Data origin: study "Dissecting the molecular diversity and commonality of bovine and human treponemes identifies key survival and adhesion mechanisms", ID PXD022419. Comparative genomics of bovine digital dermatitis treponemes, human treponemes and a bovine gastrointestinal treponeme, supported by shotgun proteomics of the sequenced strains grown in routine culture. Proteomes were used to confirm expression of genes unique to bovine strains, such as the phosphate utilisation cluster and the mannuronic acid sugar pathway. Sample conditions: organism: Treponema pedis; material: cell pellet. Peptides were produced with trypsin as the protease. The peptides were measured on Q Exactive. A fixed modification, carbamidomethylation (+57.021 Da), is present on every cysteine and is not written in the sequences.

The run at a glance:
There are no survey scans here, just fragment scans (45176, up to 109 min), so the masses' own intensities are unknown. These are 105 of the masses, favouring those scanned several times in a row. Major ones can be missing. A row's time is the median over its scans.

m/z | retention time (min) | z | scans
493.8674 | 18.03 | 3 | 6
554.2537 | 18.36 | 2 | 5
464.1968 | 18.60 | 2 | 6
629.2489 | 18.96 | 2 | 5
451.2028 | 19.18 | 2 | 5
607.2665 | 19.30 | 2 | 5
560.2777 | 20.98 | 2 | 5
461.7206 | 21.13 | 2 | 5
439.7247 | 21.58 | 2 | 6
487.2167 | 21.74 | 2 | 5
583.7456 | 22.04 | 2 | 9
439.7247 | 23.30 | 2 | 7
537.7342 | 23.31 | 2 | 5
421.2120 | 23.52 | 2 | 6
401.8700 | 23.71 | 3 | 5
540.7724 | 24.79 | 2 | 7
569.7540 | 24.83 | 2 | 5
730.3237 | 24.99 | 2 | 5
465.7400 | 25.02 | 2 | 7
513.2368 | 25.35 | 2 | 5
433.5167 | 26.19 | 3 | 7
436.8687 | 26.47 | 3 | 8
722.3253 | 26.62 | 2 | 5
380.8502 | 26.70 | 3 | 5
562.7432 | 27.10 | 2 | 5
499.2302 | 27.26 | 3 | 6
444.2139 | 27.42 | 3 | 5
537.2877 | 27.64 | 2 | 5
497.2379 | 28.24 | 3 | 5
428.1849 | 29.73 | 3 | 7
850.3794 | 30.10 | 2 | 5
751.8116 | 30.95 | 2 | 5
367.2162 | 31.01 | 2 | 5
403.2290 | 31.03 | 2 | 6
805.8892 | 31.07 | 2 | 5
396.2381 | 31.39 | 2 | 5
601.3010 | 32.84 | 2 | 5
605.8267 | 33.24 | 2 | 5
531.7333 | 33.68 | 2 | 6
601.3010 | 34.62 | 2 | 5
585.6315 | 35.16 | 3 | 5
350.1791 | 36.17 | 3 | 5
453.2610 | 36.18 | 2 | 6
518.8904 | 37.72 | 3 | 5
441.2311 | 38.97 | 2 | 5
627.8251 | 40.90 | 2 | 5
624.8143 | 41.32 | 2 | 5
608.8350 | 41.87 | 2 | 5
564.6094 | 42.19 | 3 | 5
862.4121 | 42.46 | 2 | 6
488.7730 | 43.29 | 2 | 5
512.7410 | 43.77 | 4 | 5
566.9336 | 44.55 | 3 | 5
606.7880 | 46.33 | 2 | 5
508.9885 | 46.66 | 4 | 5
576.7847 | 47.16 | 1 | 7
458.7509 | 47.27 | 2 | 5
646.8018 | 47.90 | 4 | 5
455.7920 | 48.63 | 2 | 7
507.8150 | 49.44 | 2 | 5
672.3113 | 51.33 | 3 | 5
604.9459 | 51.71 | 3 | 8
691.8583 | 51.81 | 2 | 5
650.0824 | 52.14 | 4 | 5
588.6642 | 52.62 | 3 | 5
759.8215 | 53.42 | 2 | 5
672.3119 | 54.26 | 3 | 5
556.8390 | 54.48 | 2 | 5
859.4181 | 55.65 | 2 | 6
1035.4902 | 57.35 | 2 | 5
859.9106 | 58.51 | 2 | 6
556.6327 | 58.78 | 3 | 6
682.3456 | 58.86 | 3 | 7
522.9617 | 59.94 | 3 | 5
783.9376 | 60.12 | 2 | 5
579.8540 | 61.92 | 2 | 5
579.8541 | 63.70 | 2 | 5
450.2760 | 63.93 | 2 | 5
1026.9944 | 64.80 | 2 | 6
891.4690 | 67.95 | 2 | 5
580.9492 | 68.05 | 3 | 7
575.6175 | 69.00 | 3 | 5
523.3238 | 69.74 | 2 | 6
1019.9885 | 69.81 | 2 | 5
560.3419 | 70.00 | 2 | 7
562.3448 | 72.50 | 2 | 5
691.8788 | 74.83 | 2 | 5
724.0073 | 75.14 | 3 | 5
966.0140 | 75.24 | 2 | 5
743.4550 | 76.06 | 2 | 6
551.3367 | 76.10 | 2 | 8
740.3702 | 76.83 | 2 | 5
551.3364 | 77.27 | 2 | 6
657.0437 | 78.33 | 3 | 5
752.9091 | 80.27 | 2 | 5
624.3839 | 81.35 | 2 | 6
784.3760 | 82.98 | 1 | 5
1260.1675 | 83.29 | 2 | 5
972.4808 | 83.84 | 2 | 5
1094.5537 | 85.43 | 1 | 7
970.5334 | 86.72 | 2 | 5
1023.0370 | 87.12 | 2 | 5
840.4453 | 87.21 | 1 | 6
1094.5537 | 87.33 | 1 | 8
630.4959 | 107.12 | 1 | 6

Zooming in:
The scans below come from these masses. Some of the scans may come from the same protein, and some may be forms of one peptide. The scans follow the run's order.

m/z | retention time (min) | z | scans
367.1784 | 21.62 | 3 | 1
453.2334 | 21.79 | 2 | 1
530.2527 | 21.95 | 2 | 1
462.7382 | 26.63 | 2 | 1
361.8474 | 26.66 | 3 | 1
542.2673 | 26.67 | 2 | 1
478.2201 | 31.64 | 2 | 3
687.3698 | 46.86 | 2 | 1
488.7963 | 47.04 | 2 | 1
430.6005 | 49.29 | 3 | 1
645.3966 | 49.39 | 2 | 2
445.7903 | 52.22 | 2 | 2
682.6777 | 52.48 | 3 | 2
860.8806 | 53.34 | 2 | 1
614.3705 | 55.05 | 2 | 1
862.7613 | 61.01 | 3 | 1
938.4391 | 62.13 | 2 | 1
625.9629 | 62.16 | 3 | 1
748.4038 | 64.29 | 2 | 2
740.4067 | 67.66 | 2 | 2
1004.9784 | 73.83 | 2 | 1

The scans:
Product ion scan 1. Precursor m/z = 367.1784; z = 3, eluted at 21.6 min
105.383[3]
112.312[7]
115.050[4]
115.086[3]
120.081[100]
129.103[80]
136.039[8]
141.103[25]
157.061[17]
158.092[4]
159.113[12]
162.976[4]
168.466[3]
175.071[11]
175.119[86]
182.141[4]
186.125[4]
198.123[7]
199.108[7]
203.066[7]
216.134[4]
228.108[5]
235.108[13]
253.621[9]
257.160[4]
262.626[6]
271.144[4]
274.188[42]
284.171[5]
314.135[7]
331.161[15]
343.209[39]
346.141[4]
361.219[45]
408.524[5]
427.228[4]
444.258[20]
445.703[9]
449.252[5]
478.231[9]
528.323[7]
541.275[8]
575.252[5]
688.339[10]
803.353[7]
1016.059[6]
Putative IDs:
1. KSDFNM[Oxidation]SVR [very strong, 99%]
Labelled peaks:
- 120.081: Imm-F
- 158.092: y1-NH3
- 175.071: internal SD-CO
- 175.119: y1
- 198.123: b2-H2O
- 199.108: b2-NH3
- 203.066: internal SD
- 216.134: b2
- 257.160: y2-NH3
- 274.188: y2
- 314.135: b3-NH3
- 331.161: b3
- 343.209: y3-H2O
- 361.219: y3
- 444.258: y4-CH4SO
- 478.231: b4
- 575.252: b5-NH3

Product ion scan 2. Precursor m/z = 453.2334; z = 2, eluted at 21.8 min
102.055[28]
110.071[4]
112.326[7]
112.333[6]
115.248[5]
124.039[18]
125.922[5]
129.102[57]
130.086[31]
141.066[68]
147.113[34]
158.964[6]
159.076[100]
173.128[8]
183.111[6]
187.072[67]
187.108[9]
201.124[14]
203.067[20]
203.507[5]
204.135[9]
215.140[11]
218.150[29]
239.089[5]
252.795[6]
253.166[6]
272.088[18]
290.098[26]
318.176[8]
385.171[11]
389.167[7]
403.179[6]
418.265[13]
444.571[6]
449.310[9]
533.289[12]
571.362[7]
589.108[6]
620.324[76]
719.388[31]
Putative IDs:
1. GEVSDSLAK [very strong, 99%]
Labelled peaks:
- 102.055: Imm-E
- 129.102: y1-H2O
- 130.086: y1-NH3
- 147.113: y1
- 159.076: a2
- 187.072: b2
- 187.108: internal VS
- 201.124: y2-NH3
- 203.067: internal SD
- 218.150: y2
- 272.088: internal SDS-H2O
- 290.098: internal SDS
- 389.167: internal VSDS
- 403.179: internal SDSL
- 418.265: y4
- 533.289: y5
- 620.324: y6
- 719.388: y7

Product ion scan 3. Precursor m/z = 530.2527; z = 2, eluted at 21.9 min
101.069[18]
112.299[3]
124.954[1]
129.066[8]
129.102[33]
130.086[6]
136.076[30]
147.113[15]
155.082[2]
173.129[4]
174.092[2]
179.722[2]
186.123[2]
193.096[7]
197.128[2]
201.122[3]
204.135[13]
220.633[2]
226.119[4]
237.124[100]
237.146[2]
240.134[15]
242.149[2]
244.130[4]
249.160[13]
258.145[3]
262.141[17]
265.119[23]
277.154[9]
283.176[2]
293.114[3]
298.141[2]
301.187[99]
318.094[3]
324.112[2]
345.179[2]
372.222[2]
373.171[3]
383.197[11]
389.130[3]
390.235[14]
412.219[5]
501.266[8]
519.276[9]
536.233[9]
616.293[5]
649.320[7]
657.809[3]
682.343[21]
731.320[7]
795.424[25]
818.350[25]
Putative IDs:
1. GALSDDAEPGK [very strong, 99%]
Labelled peaks:
- 101.069: a2
- 129.066: b2
- 129.102: y1-H2O
- 130.086: y1-NH3
- 147.113: y1
- 186.123: y2-H2O
- 204.135: y2
- 242.149: b3
- 283.176: y3-H2O
- 298.141: internal AEP
- 301.187: y3
- 318.094: internal SDD
- 389.130: internal SDDA
- 412.219: y4-H2O
- 501.266: y5
- 616.293: y6
- 731.320: y7
- 818.350: y8
Probably co-isolated: TYIYEKDK (2+, m/z 530.27): y2 262.141, b2 265.119, y3 390.235, y4 519.276, y5 682.343, y6 795.424

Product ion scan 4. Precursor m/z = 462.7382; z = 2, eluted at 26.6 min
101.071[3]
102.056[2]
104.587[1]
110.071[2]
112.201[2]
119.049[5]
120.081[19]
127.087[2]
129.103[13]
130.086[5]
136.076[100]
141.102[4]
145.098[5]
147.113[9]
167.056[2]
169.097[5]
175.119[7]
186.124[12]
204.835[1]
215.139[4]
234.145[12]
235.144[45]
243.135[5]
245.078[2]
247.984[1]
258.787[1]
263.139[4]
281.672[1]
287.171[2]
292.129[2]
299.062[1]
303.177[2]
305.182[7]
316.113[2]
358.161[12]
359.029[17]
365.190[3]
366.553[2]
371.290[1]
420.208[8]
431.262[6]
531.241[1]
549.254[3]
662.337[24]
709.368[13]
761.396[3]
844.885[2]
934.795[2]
Putative IDs:
1. YVLEDASK [very strong, 99%]
Labelled peaks:
- 102.056: Imm-E
- 129.103: y1-H2O
- 130.086: y1-NH3
- 136.076: Imm-Y
- 147.113: y1
- 215.139: internal LE-CO
- 234.145: y2
- 235.144: a2
- 243.135: internal LE
- 245.078: internal ED
- 263.139: b2
- 287.171: y3-H2O
- 305.182: y3
- 316.113: internal EDA
- 358.161: internal LED
- 420.208: y4
- 531.241: y5-H2O
- 549.254: y5
- 662.337: y6
- 761.396: y7

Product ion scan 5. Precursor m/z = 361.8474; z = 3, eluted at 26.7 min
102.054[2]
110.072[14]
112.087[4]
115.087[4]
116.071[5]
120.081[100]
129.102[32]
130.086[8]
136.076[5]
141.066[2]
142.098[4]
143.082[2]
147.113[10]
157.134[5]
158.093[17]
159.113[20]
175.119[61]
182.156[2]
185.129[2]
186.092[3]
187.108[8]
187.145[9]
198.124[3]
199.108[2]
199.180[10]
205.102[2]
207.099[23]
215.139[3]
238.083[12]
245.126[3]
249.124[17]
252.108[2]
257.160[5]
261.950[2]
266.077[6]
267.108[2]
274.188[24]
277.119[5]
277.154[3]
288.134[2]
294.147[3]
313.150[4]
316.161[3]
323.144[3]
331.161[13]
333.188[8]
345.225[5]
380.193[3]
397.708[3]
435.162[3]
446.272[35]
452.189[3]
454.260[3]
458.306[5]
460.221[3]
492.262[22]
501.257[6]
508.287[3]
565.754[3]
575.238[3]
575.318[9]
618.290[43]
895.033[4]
Against scan 1, this peptide measures about 15.99 Da lighter. Recurring here: that scan's b3, y1 and y2.
Putative IDs:
1. KSDFNMSVR [strong, 95%]
Labelled peaks:
- 112.087: Imm-R-NH3
- 120.081: Imm-F
- 158.093: y1-NH3
- 159.113: internal SV-CO
- 175.119: y1
- 187.108: internal SV
- 198.124: b2-H2O
- 199.108: b2-NH3
- 257.160: y2-NH3
- 274.188: y2
- 313.150: b3-H2O
- 331.161: b3
- 460.221: b4-H2O
- 492.262: y4
- 575.238: b5-NH3

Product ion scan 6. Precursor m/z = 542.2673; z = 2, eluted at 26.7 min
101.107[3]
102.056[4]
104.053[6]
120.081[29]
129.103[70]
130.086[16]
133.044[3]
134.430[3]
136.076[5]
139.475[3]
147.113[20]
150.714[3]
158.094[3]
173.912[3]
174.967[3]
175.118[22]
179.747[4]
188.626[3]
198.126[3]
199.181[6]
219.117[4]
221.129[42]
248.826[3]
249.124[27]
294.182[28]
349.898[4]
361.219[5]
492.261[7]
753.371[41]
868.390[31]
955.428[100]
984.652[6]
Putative IDs:
1. KSDFNMSVR [very strong, 99%]
Labelled peaks:
- 101.107: a1
- 104.053: Imm-M
- 120.081: Imm-F
- 158.094: y1-NH3
- 175.118: y1
- 198.126: b2-H2O
- 361.219: y3
- 492.261: y4
- 753.371: y6
- 868.390: y7
- 955.428: y8

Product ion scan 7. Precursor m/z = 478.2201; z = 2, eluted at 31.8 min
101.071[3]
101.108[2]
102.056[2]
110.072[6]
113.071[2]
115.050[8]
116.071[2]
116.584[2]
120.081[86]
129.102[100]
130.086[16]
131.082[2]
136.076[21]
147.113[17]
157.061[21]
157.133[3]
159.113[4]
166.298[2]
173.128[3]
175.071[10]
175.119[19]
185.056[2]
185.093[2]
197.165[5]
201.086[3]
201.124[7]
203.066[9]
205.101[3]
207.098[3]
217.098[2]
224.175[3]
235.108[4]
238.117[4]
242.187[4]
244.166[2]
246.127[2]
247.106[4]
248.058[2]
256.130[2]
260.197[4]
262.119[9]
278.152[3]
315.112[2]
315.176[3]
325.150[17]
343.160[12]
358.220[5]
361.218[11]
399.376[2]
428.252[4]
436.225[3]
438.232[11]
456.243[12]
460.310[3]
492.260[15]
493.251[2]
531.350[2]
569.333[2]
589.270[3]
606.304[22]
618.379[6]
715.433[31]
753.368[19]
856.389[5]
Compared with scan 6, the neutral mass is about 128.09 Da lighter. Shared peaks include scan 6's y1, y3, y4 and y6.
Putative IDs:
1. SDFNMSVR [very strong, 99%]
Labelled peaks:
- 120.081: Imm-F
- 175.071: a2
- 175.119: y1
- 185.056: b2-H2O
- 203.066: b2
- 238.117: y4-NH3^2
- 361.218: y3
- 492.260: y4
- 589.270: y5-NH3
- 606.304: y5
- 753.368: y6
Probably co-isolated: KLPSASIIK (2+, m/z 478.81): y1 147.113, b2 242.187, y2 260.197, y4 460.310, y5 531.350, y6 618.379, y7 715.433

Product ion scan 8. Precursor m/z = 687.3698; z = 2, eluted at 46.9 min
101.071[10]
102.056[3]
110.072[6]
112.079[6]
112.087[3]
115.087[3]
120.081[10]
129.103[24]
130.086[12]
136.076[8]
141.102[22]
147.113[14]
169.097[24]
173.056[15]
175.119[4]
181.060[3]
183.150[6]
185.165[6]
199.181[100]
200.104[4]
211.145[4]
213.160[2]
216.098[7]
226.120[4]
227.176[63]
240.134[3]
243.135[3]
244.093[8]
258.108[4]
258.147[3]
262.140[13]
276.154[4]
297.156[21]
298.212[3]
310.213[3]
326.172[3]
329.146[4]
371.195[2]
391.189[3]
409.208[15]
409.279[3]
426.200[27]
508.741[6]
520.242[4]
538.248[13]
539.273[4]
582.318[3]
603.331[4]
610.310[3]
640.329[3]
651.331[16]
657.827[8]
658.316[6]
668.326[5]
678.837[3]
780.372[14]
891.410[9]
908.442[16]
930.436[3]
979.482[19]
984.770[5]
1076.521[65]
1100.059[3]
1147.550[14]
Putative IDs:
1. LIAPAQEIEFDK [very strong, 99%]
Labelled peaks:
- 101.071: Imm-Q
- 102.056: Imm-E
- 120.081: Imm-F
- 129.103: y1-H2O
- 130.086: y1-NH3
- 141.102: internal AP-CO
- 147.113: y1
- 169.097: internal AP
- 199.181: a2
- 200.104: internal AQ
- 227.176: b2
- 240.134: internal APA
- 243.135: internal EI
- 258.108: internal QE
- 262.140: y2
- 297.156: internal PAQ
- 298.212: b3
- 329.146: internal AQE
- 371.195: internal QEI
- 409.208: y3
- 426.200: internal PAQE
- 520.242: y4-H2O
- 538.248: y4
- 651.331: y5
- 668.326: internal PAQEIE
- 780.372: y6
- 891.410: y7-NH3
- 908.442: y7
- 979.482: y8
- 1076.521: y9
- 1147.550: y10

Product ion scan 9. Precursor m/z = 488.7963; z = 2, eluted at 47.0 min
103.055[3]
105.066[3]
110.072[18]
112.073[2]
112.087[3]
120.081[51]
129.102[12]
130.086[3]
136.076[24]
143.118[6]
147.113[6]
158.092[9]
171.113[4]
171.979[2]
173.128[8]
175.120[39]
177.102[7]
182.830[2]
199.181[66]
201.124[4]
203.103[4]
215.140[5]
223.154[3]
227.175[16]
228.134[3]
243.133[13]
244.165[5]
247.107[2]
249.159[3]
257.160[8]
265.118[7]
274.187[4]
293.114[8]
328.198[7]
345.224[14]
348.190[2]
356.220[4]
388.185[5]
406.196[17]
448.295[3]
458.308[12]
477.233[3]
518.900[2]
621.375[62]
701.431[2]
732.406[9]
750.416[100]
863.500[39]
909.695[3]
Putative IDs:
1. IIEYLAVR [weak, 50%]
2. ILEYLAVR [weak, 50%]
Leucine and isoleucine cannot be told apart here.
Labelled peaks for the leading candidate:
- 112.087: Imm-R-NH3
- 136.076: Imm-Y
- 143.118: internal AV-CO
- 158.092: y1-NH3
- 171.113: internal AV
- 175.120: y1
- 199.181: a2
- 215.140: internal IE-CO
- 227.175: b2
- 243.133: internal IE
- 257.160: y2-NH3
- 265.118: internal EY-CO
- 274.187: y2
- 293.114: internal EY
- 328.198: y3-NH3
- 345.224: y3
- 348.190: internal YLA
- 356.220: b3
- 388.185: internal IEY-H2O
- 406.196: internal IEY
- 458.308: y4
- 477.233: internal EYLA
- 621.375: y5
- 732.406: y6-H2O
- 750.416: y6
- 863.500: y7

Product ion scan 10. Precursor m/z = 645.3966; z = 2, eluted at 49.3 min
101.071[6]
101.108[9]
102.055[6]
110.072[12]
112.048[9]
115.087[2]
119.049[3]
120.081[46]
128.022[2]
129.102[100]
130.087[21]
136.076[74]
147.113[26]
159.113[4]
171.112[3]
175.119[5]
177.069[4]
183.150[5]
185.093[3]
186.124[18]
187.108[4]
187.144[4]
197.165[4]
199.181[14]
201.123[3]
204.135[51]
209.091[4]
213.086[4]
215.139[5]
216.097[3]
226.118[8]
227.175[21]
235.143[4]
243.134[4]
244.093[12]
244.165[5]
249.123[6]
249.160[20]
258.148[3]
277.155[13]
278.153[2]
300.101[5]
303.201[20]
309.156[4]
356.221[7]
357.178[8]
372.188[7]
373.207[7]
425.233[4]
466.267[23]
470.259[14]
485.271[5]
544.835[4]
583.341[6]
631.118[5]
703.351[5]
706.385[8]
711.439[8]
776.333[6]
Putative IDs:
1. KNELLLIYVGK [very strong, 99%]
Labelled peaks:
- 101.108: a1
- 102.055: Imm-E
- 129.102: y1-H2O
- 130.087: y1-NH3
- 136.076: Imm-Y
- 147.113: y1
- 186.124: y2-H2O
- 187.108: y2-NH3
- 204.135: y2
- 226.118: b2-NH3
- 303.201: y3
- 356.221: b6^2
- 357.178: internal NEL
- 372.188: b3
- 466.267: y4
- 470.259: internal NELL
- 485.271: b4
- 711.439: b6

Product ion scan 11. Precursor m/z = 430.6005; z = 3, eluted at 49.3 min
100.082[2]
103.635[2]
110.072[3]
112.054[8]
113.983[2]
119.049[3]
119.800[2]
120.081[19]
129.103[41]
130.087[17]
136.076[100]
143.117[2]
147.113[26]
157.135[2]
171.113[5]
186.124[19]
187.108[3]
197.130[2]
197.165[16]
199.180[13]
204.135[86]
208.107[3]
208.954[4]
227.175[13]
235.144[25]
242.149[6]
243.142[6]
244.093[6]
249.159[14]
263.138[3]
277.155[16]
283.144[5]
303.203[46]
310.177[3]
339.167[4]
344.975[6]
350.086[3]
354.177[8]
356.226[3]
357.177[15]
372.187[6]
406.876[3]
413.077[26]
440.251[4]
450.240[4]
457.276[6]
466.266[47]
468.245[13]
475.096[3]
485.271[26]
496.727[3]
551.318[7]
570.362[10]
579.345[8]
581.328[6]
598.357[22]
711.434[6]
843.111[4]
Same neutral mass as scan 10, in a different charge state and at about the same time. Shared peaks include scan 10's b3, b4, b6, b6^2, y1, y2, y3 and y4.
Putative IDs:
1. KNELLLIYVGK [very strong, 99%]
Labelled peaks:
- 129.103: y1-H2O
- 130.087: y1-NH3
- 136.076: Imm-Y
- 147.113: y1
- 186.124: y2-H2O
- 187.108: y2-NH3
- 199.180: internal LL-CO
- 204.135: y2
- 227.175: internal LL
- 235.144: internal YV-CO
- 243.142: b2
- 244.093: internal NE
- 249.159: internal IY-CO
- 263.138: internal YV
- 277.155: internal IY
- 303.203: y3
- 339.167: internal NEL-H2O
- 354.177: b3-H2O
- 356.226: b6^2
- 357.177: internal NEL
- 372.187: b3
- 457.276: a4
- 466.266: y4
- 468.245: b4-NH3
- 485.271: b4
- 570.362: a5
- 579.345: y5
- 581.328: b5-NH3
- 598.357: b5
- 711.434: b6

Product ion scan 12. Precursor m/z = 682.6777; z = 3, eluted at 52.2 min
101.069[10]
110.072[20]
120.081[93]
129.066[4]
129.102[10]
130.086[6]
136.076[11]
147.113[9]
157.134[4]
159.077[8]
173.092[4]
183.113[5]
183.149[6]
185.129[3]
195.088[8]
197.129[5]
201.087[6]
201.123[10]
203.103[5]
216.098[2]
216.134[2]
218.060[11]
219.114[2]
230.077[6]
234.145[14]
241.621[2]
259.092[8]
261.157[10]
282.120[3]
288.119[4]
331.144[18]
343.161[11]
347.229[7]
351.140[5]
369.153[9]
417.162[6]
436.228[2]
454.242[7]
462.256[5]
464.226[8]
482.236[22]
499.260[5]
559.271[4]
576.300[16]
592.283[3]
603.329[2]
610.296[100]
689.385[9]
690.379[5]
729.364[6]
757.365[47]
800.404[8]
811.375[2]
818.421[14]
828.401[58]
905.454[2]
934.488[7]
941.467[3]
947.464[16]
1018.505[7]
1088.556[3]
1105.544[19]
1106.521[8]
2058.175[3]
Putative IDs:
1. HGSSIQFAISAEEINDLSK [very strong, 99%]
Labelled peaks:
- 110.072: Imm-H
- 120.081: Imm-F
- 129.102: y1-H2O
- 130.086: y1-NH3
- 147.113: y1
- 157.134: internal AI-CO
- 159.077: internal SA
- 173.092: internal AE-CO
- 183.113: internal SI-H2O
- 185.129: internal AI
- 195.088: b2
- 201.087: internal AE
- 201.123: internal SI
- 216.134: y2-H2O
- 219.114: internal FA
- 230.077: internal ND
- 234.145: y2
- 241.621: b5^2
- 259.092: internal EE
- 282.120: b3
- 288.119: internal SAE
- 343.161: internal IND
- 347.229: y3
- 351.140: b4-H2O
- 369.153: b4
- 417.162: internal SAEE
- 454.242: a5
- 462.256: y4
- 464.226: b5-H2O
- 482.236: b5
- 559.271: y5-NH3
- 576.300: y5
- 592.283: b6-H2O
- 610.296: b6
- 689.385: y6
- 729.364: a7
- 757.365: b7
- 800.404: y7-H2O
- 811.375: b8-NH3
- 818.421: y7
- 828.401: b8
- 947.464: y8
- 1018.505: y9
- 1105.544: y10

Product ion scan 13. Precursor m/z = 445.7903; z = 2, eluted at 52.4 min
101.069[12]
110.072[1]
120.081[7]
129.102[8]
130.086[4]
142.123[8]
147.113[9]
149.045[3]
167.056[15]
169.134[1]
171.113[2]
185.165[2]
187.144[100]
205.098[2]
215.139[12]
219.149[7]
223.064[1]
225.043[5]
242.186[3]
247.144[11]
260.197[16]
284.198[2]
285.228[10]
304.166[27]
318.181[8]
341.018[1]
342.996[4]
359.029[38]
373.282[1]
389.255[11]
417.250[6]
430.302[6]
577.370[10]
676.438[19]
Putative IDs:
1. TIVFGILK [very strong, 99%]
Labelled peaks:
- 120.081: Imm-F
- 129.102: y1-H2O
- 130.086: y1-NH3
- 147.113: y1
- 171.113: internal GI
- 187.144: a2
- 205.098: internal FG
- 215.139: b2
- 219.149: internal VF-CO
- 242.186: y2-H2O
- 247.144: internal VF
- 260.197: y2
- 284.198: internal GIL
- 304.166: internal VFG
- 318.181: internal FGI
- 373.282: y3
- 417.250: internal IVFG
- 430.302: y4
- 577.370: y5
- 676.438: y6

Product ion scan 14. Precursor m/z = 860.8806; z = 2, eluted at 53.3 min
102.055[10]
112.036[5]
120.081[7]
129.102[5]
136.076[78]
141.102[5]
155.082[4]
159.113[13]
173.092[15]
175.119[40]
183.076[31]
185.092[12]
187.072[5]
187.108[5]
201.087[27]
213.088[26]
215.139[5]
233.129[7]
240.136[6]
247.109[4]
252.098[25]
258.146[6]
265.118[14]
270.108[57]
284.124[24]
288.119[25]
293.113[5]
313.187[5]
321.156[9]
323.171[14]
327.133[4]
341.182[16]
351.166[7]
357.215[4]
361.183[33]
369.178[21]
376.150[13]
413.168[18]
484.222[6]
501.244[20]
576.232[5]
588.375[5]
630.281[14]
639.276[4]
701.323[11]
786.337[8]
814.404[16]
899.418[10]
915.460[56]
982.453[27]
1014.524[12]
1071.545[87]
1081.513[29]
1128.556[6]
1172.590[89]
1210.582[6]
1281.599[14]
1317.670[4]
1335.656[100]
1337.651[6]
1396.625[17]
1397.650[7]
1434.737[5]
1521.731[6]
Putative IDs:
1. YPDAEVM[Oxidation]IFYDGER [very strong, 99%]
Labelled peaks:
- 102.055: Imm-E
- 120.081: Imm-F
- 136.076: Imm-Y
- 175.119: y1
- 233.129: a2
- 361.183: y3
- 376.150: b3
- 576.232: b5
- 639.276: y5
- 786.337: y6
- 899.418: y7
- 1210.582: y10-CH4SO
Probably co-isolated: EASVYTGVTLAEYYR (2+, m/z 861.42): b2 201.087, b3 288.119, y3 501.244, y5 701.323, y7 915.460, y8 1014.524, y9 1071.545, y10 1172.590, y11 1335.656, y12 1434.737

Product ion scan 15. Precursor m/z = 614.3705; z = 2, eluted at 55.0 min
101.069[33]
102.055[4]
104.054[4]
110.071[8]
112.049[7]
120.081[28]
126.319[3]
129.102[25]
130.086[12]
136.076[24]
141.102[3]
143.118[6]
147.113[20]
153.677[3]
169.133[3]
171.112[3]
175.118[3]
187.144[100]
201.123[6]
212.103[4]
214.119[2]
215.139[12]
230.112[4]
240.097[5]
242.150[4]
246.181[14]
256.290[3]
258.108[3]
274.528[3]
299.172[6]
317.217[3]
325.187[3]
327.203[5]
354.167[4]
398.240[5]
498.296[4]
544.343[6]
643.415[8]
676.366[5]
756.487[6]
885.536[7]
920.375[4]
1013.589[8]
Putative IDs:
1. TIQELVNLAVK [very strong, 99%]
Labelled peaks:
- 101.069: Imm-Q
- 102.055: Imm-E
- 129.102: y1-H2O
- 130.086: y1-NH3
- 143.118: internal AV-CO
- 147.113: y1
- 171.112: internal AV
- 187.144: a2
- 214.119: internal VN
- 215.139: b2
- 230.112: internal QE-CO
- 240.097: internal QE-H2O
- 242.150: internal IQ
- 246.181: y2
- 258.108: internal QE
- 299.172: internal NLA
- 317.217: y3
- 325.187: b3-H2O
- 327.203: internal LVN
- 398.240: internal VNLA
- 498.296: y9-H2O^2
- 544.343: y5
- 643.415: y6
- 756.487: y7
- 885.536: y8
- 1013.589: y9

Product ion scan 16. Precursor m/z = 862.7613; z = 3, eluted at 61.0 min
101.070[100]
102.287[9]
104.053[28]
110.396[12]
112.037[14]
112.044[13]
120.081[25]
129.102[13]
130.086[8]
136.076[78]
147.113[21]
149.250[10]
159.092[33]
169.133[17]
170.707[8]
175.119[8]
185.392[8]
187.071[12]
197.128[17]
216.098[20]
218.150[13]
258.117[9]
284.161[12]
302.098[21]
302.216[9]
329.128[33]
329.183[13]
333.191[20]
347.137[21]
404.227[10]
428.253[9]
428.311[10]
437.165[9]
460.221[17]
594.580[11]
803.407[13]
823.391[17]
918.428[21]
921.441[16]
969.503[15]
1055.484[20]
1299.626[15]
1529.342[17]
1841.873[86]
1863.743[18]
Putative IDs:
1. MSQLVSVPVSNELFHN[Deamidated]GNVEAWK [strong, 90%]
Labelled peaks:
- 101.070: Imm-Q
- 104.053: Imm-M
- 120.081: Imm-F
- 129.102: y1-H2O
- 130.086: y1-NH3
- 147.113: y1
- 159.092: Imm-W
- 169.133: internal VP-CO
- 197.128: internal VP
- 216.098: internal SQ
- 284.161: internal SVP
- 329.128: b3-H2O
- 329.183: internal SQL
- 333.191: y2
- 347.137: b3
- 404.227: y3
- 460.221: b4
- 803.407: y7
- 918.428: y8
- 921.441: y16^2
- 1055.484: y9
- 1841.873: y16

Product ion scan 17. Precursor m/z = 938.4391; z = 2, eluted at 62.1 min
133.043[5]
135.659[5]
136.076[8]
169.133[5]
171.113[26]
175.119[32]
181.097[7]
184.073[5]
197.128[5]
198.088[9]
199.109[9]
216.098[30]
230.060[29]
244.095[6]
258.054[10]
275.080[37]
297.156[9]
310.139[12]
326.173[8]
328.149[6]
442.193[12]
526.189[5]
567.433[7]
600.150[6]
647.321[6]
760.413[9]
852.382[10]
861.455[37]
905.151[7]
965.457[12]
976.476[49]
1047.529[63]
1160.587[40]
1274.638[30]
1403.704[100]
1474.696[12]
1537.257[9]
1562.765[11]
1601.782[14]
Putative IDs:
1. CNPTENLADTINNMIR [very strong, 99%]
Labelled peaks:
- 133.043: a1
- 175.119: y1
- 258.054: b2-NH3
- 275.080: b2
- 310.139: internal PTE-H2O
- 328.149: internal PTE
- 442.193: internal NPTE
- 647.321: y5
- 760.413: y6
- 861.455: y7
- 976.476: y8
- 1047.529: y9
- 1160.587: y10
- 1274.638: y11
- 1403.704: y12
- 1601.782: y14

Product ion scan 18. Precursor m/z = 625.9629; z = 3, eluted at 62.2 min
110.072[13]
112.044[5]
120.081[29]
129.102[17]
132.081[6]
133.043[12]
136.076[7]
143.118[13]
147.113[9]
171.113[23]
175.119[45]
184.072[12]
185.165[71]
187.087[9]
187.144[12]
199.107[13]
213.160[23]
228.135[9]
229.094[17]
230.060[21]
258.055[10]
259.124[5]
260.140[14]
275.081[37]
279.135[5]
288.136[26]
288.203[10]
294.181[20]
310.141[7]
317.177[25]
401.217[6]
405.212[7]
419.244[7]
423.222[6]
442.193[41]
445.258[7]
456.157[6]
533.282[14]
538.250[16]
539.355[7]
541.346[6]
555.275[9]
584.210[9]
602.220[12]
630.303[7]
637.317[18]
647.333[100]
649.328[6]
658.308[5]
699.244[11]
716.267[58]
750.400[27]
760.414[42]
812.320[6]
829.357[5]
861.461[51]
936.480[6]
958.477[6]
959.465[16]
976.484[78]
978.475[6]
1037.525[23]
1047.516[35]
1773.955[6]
Same neutral mass as scan 17, in a different charge state and at about the same time. The peaks in common include scan 17's b2, y1, y5, y6, y7, y8 and y9.
Putative IDs:
1. CNPTENLADTINNMIR [very strong, 99%]
Labelled peaks:
- 133.043: a1
- 171.113: internal PT-CO
- 175.119: y1
- 199.107: internal PT
- 228.135: internal NL
- 229.094: internal NN
- 258.055: b2-NH3
- 275.081: b2
- 288.203: y2
- 419.244: y3
- 442.193: internal NPTE
- 456.157: b4-NH3
- 533.282: y4
- 555.275: internal PTENL
- 584.210: b5-H2O
- 602.220: b5
- 630.303: y5-NH3
- 647.333: y5
- 699.244: b6-NH3
- 716.267: b6
- 760.414: y6
- 812.320: b7-NH3
- 829.357: b7
- 861.461: y7
- 958.477: y8-H2O
- 959.465: y8-NH3
- 976.484: y8
- 1047.516: y9
Probably co-isolated: IVTWLVDEFK (2+, m/z 625.35): y1 147.113, b2 213.160, y2 294.181, y3 423.222, y4 538.250, y5 637.317, y6 750.400, y7 936.480, y8 1037.525

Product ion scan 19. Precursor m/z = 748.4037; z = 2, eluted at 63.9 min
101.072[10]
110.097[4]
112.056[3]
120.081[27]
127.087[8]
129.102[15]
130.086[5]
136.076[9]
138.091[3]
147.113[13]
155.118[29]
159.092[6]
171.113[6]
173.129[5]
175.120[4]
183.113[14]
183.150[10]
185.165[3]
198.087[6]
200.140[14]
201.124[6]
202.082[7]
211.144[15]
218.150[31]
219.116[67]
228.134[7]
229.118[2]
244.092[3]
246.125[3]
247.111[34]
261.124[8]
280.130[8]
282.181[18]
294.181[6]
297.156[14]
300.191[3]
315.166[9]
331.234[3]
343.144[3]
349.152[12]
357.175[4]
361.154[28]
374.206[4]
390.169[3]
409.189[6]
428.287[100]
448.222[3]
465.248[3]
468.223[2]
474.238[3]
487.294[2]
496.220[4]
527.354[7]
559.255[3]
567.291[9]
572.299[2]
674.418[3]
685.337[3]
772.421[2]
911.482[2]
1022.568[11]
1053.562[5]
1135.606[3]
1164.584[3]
Putative IDs:
1. M[Oxidation]VNISNFFVPLAK [very strong, 99%]
Labelled peaks:
- 120.081: Imm-F
- 129.102: y1-H2O
- 130.086: y1-NH3
- 147.113: y1
- 183.113: b2-CH4SO
- 183.150: internal PL-CO
- 200.140: y2-H2O
- 201.124: y2-NH3
- 202.082: internal SN
- 211.144: internal PL
- 218.150: y2
- 219.116: a2
- 228.134: internal NI
- 247.111: b2
- 282.181: internal PLA
- 297.156: b3-CH4SO
- 315.166: internal NIS
- 331.234: y3
- 343.144: b3-H2O
- 349.152: internal SNF
- 361.154: b3
- 409.189: internal NFF
- 428.287: y4
- 474.238: b4
- 496.220: internal SNFF
- 527.354: y5
- 674.418: y6
- 1022.568: y9

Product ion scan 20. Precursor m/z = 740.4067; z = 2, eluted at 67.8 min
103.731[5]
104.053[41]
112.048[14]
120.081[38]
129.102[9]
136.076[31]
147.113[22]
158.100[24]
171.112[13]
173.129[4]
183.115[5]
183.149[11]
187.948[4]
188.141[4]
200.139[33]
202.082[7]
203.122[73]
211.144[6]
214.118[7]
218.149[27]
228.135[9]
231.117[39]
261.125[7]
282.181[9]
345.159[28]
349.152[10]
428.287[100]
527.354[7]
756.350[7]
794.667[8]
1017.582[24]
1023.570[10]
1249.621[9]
Against scan 19, this peptide measures about 15.99 Da lighter. The peaks in common include scan 19's y1, y2, y4 and y5. Moved by the same mass: that scan's b2 to 231.117, b3 to 345.159.
Putative IDs:
1. MVNISNFFVPLAK [very strong, 99%]
Labelled peaks:
- 104.053: Imm-M
- 120.081: Imm-F
- 129.102: y1-H2O
- 147.113: y1
- 183.149: internal PL-CO
- 200.139: y2-H2O
- 202.082: internal SN
- 203.122: a2
- 211.144: internal PL
- 214.118: internal VN
- 218.149: y2
- 228.135: internal NI
- 231.117: b2
- 282.181: internal PLA
- 345.159: b3
- 349.152: internal SNF
- 428.287: y4
- 527.354: y5

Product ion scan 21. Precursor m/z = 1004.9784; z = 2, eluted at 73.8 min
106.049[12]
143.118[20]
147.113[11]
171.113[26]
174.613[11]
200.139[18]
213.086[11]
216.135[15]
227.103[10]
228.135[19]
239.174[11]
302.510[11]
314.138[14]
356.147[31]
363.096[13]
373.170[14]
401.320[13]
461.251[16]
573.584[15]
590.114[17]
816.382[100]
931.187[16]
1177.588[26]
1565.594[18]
Putative IDs:
1. GIDSCLWLFTPEEWQK [strong, 90%]
Labelled peaks:
- 143.118: a2
- 147.113: y1
- 171.113: b2
- 227.103: internal PE
- 356.147: internal PEE
- 363.096: internal DSC
- 373.170: b4
- 461.251: y3
- 816.382: y6
- 1177.588: y9

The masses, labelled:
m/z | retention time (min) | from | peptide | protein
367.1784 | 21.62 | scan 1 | KSDFNM[Oxidation]SVR | Uncharacterized protein (S5ZR86)
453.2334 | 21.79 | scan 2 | GEVSDSLAK | Uncharacterized protein (S5ZR86)
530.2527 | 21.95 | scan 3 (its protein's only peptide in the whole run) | GALSDDAEPGK | Lipoprotein (S6A2N4) (rests on one peptide)
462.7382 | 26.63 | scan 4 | YVLEDASK | Uncharacterized protein (S5ZR86)
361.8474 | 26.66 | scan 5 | KSDFNMSVR | Uncharacterized protein (S5ZR86)
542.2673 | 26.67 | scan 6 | KSDFNMSVR | Uncharacterized protein (S5ZR86)
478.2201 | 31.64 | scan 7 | SDFNMSVR | Uncharacterized protein (S5ZR86)
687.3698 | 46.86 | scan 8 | LIAPAQEIEFDK | mraZ
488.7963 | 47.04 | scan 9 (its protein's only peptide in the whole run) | IIEYLAVR (I or L uncertain) | lon (rests on one peptide)
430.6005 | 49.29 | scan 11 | KNELLLIYVGK | Uncharacterized protein (S5ZR86)
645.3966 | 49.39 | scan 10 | KNELLLIYVGK | Uncharacterized protein (S5ZR86)
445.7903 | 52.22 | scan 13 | TIVFGILK | Uncharacterized protein (S5ZR86)
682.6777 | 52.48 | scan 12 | HGSSIQFAISAEEINDLSK | Uncharacterized protein (S5ZR86)
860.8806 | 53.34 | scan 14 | YPDAEVM[Oxidation]IFYDGER | Uncharacterized protein (S5ZR86)
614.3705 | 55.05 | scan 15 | TIQELVNLAVK | sdhA
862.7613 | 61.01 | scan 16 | MSQLVSVPVSNELFHN[Deamidated]GNVEAWK | Uncharacterized protein (S5ZR86)
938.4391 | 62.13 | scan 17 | CNPTENLADTINNMIR | Uncharacterized protein (S5ZR86)
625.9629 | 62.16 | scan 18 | CNPTENLADTINNMIR | Uncharacterized protein (S5ZR86)
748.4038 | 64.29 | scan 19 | M[Oxidation]VNISNFFVPLAK | Uncharacterized protein (S5ZR86)
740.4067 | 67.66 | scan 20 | MVNISNFFVPLAK | Uncharacterized protein (S5ZR86)
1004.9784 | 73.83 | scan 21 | GIDSCLWLFTPEEWQK | mraZ

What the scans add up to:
- Scans 1, 2, 4, 5, 6, 7, 10, 11, 12, 13, 14, 16, 17, 18, 19 and 20: 11 peptides of Uncharacterized protein (TPE_0042, S5ZR86, Treponema pedis). These scans cover residues 1-22, 34-49, 81-88, 131-141, 145-161, 243-265, 275-288 and 303-321 of its 349 residues.
- Scans 8 and 21: 2 peptides of Transcriptional regulator MraZ (mraZ, S6A8X7, Treponema pedis). These scans cover residues 40-55 and 78-89 of its 149 residues.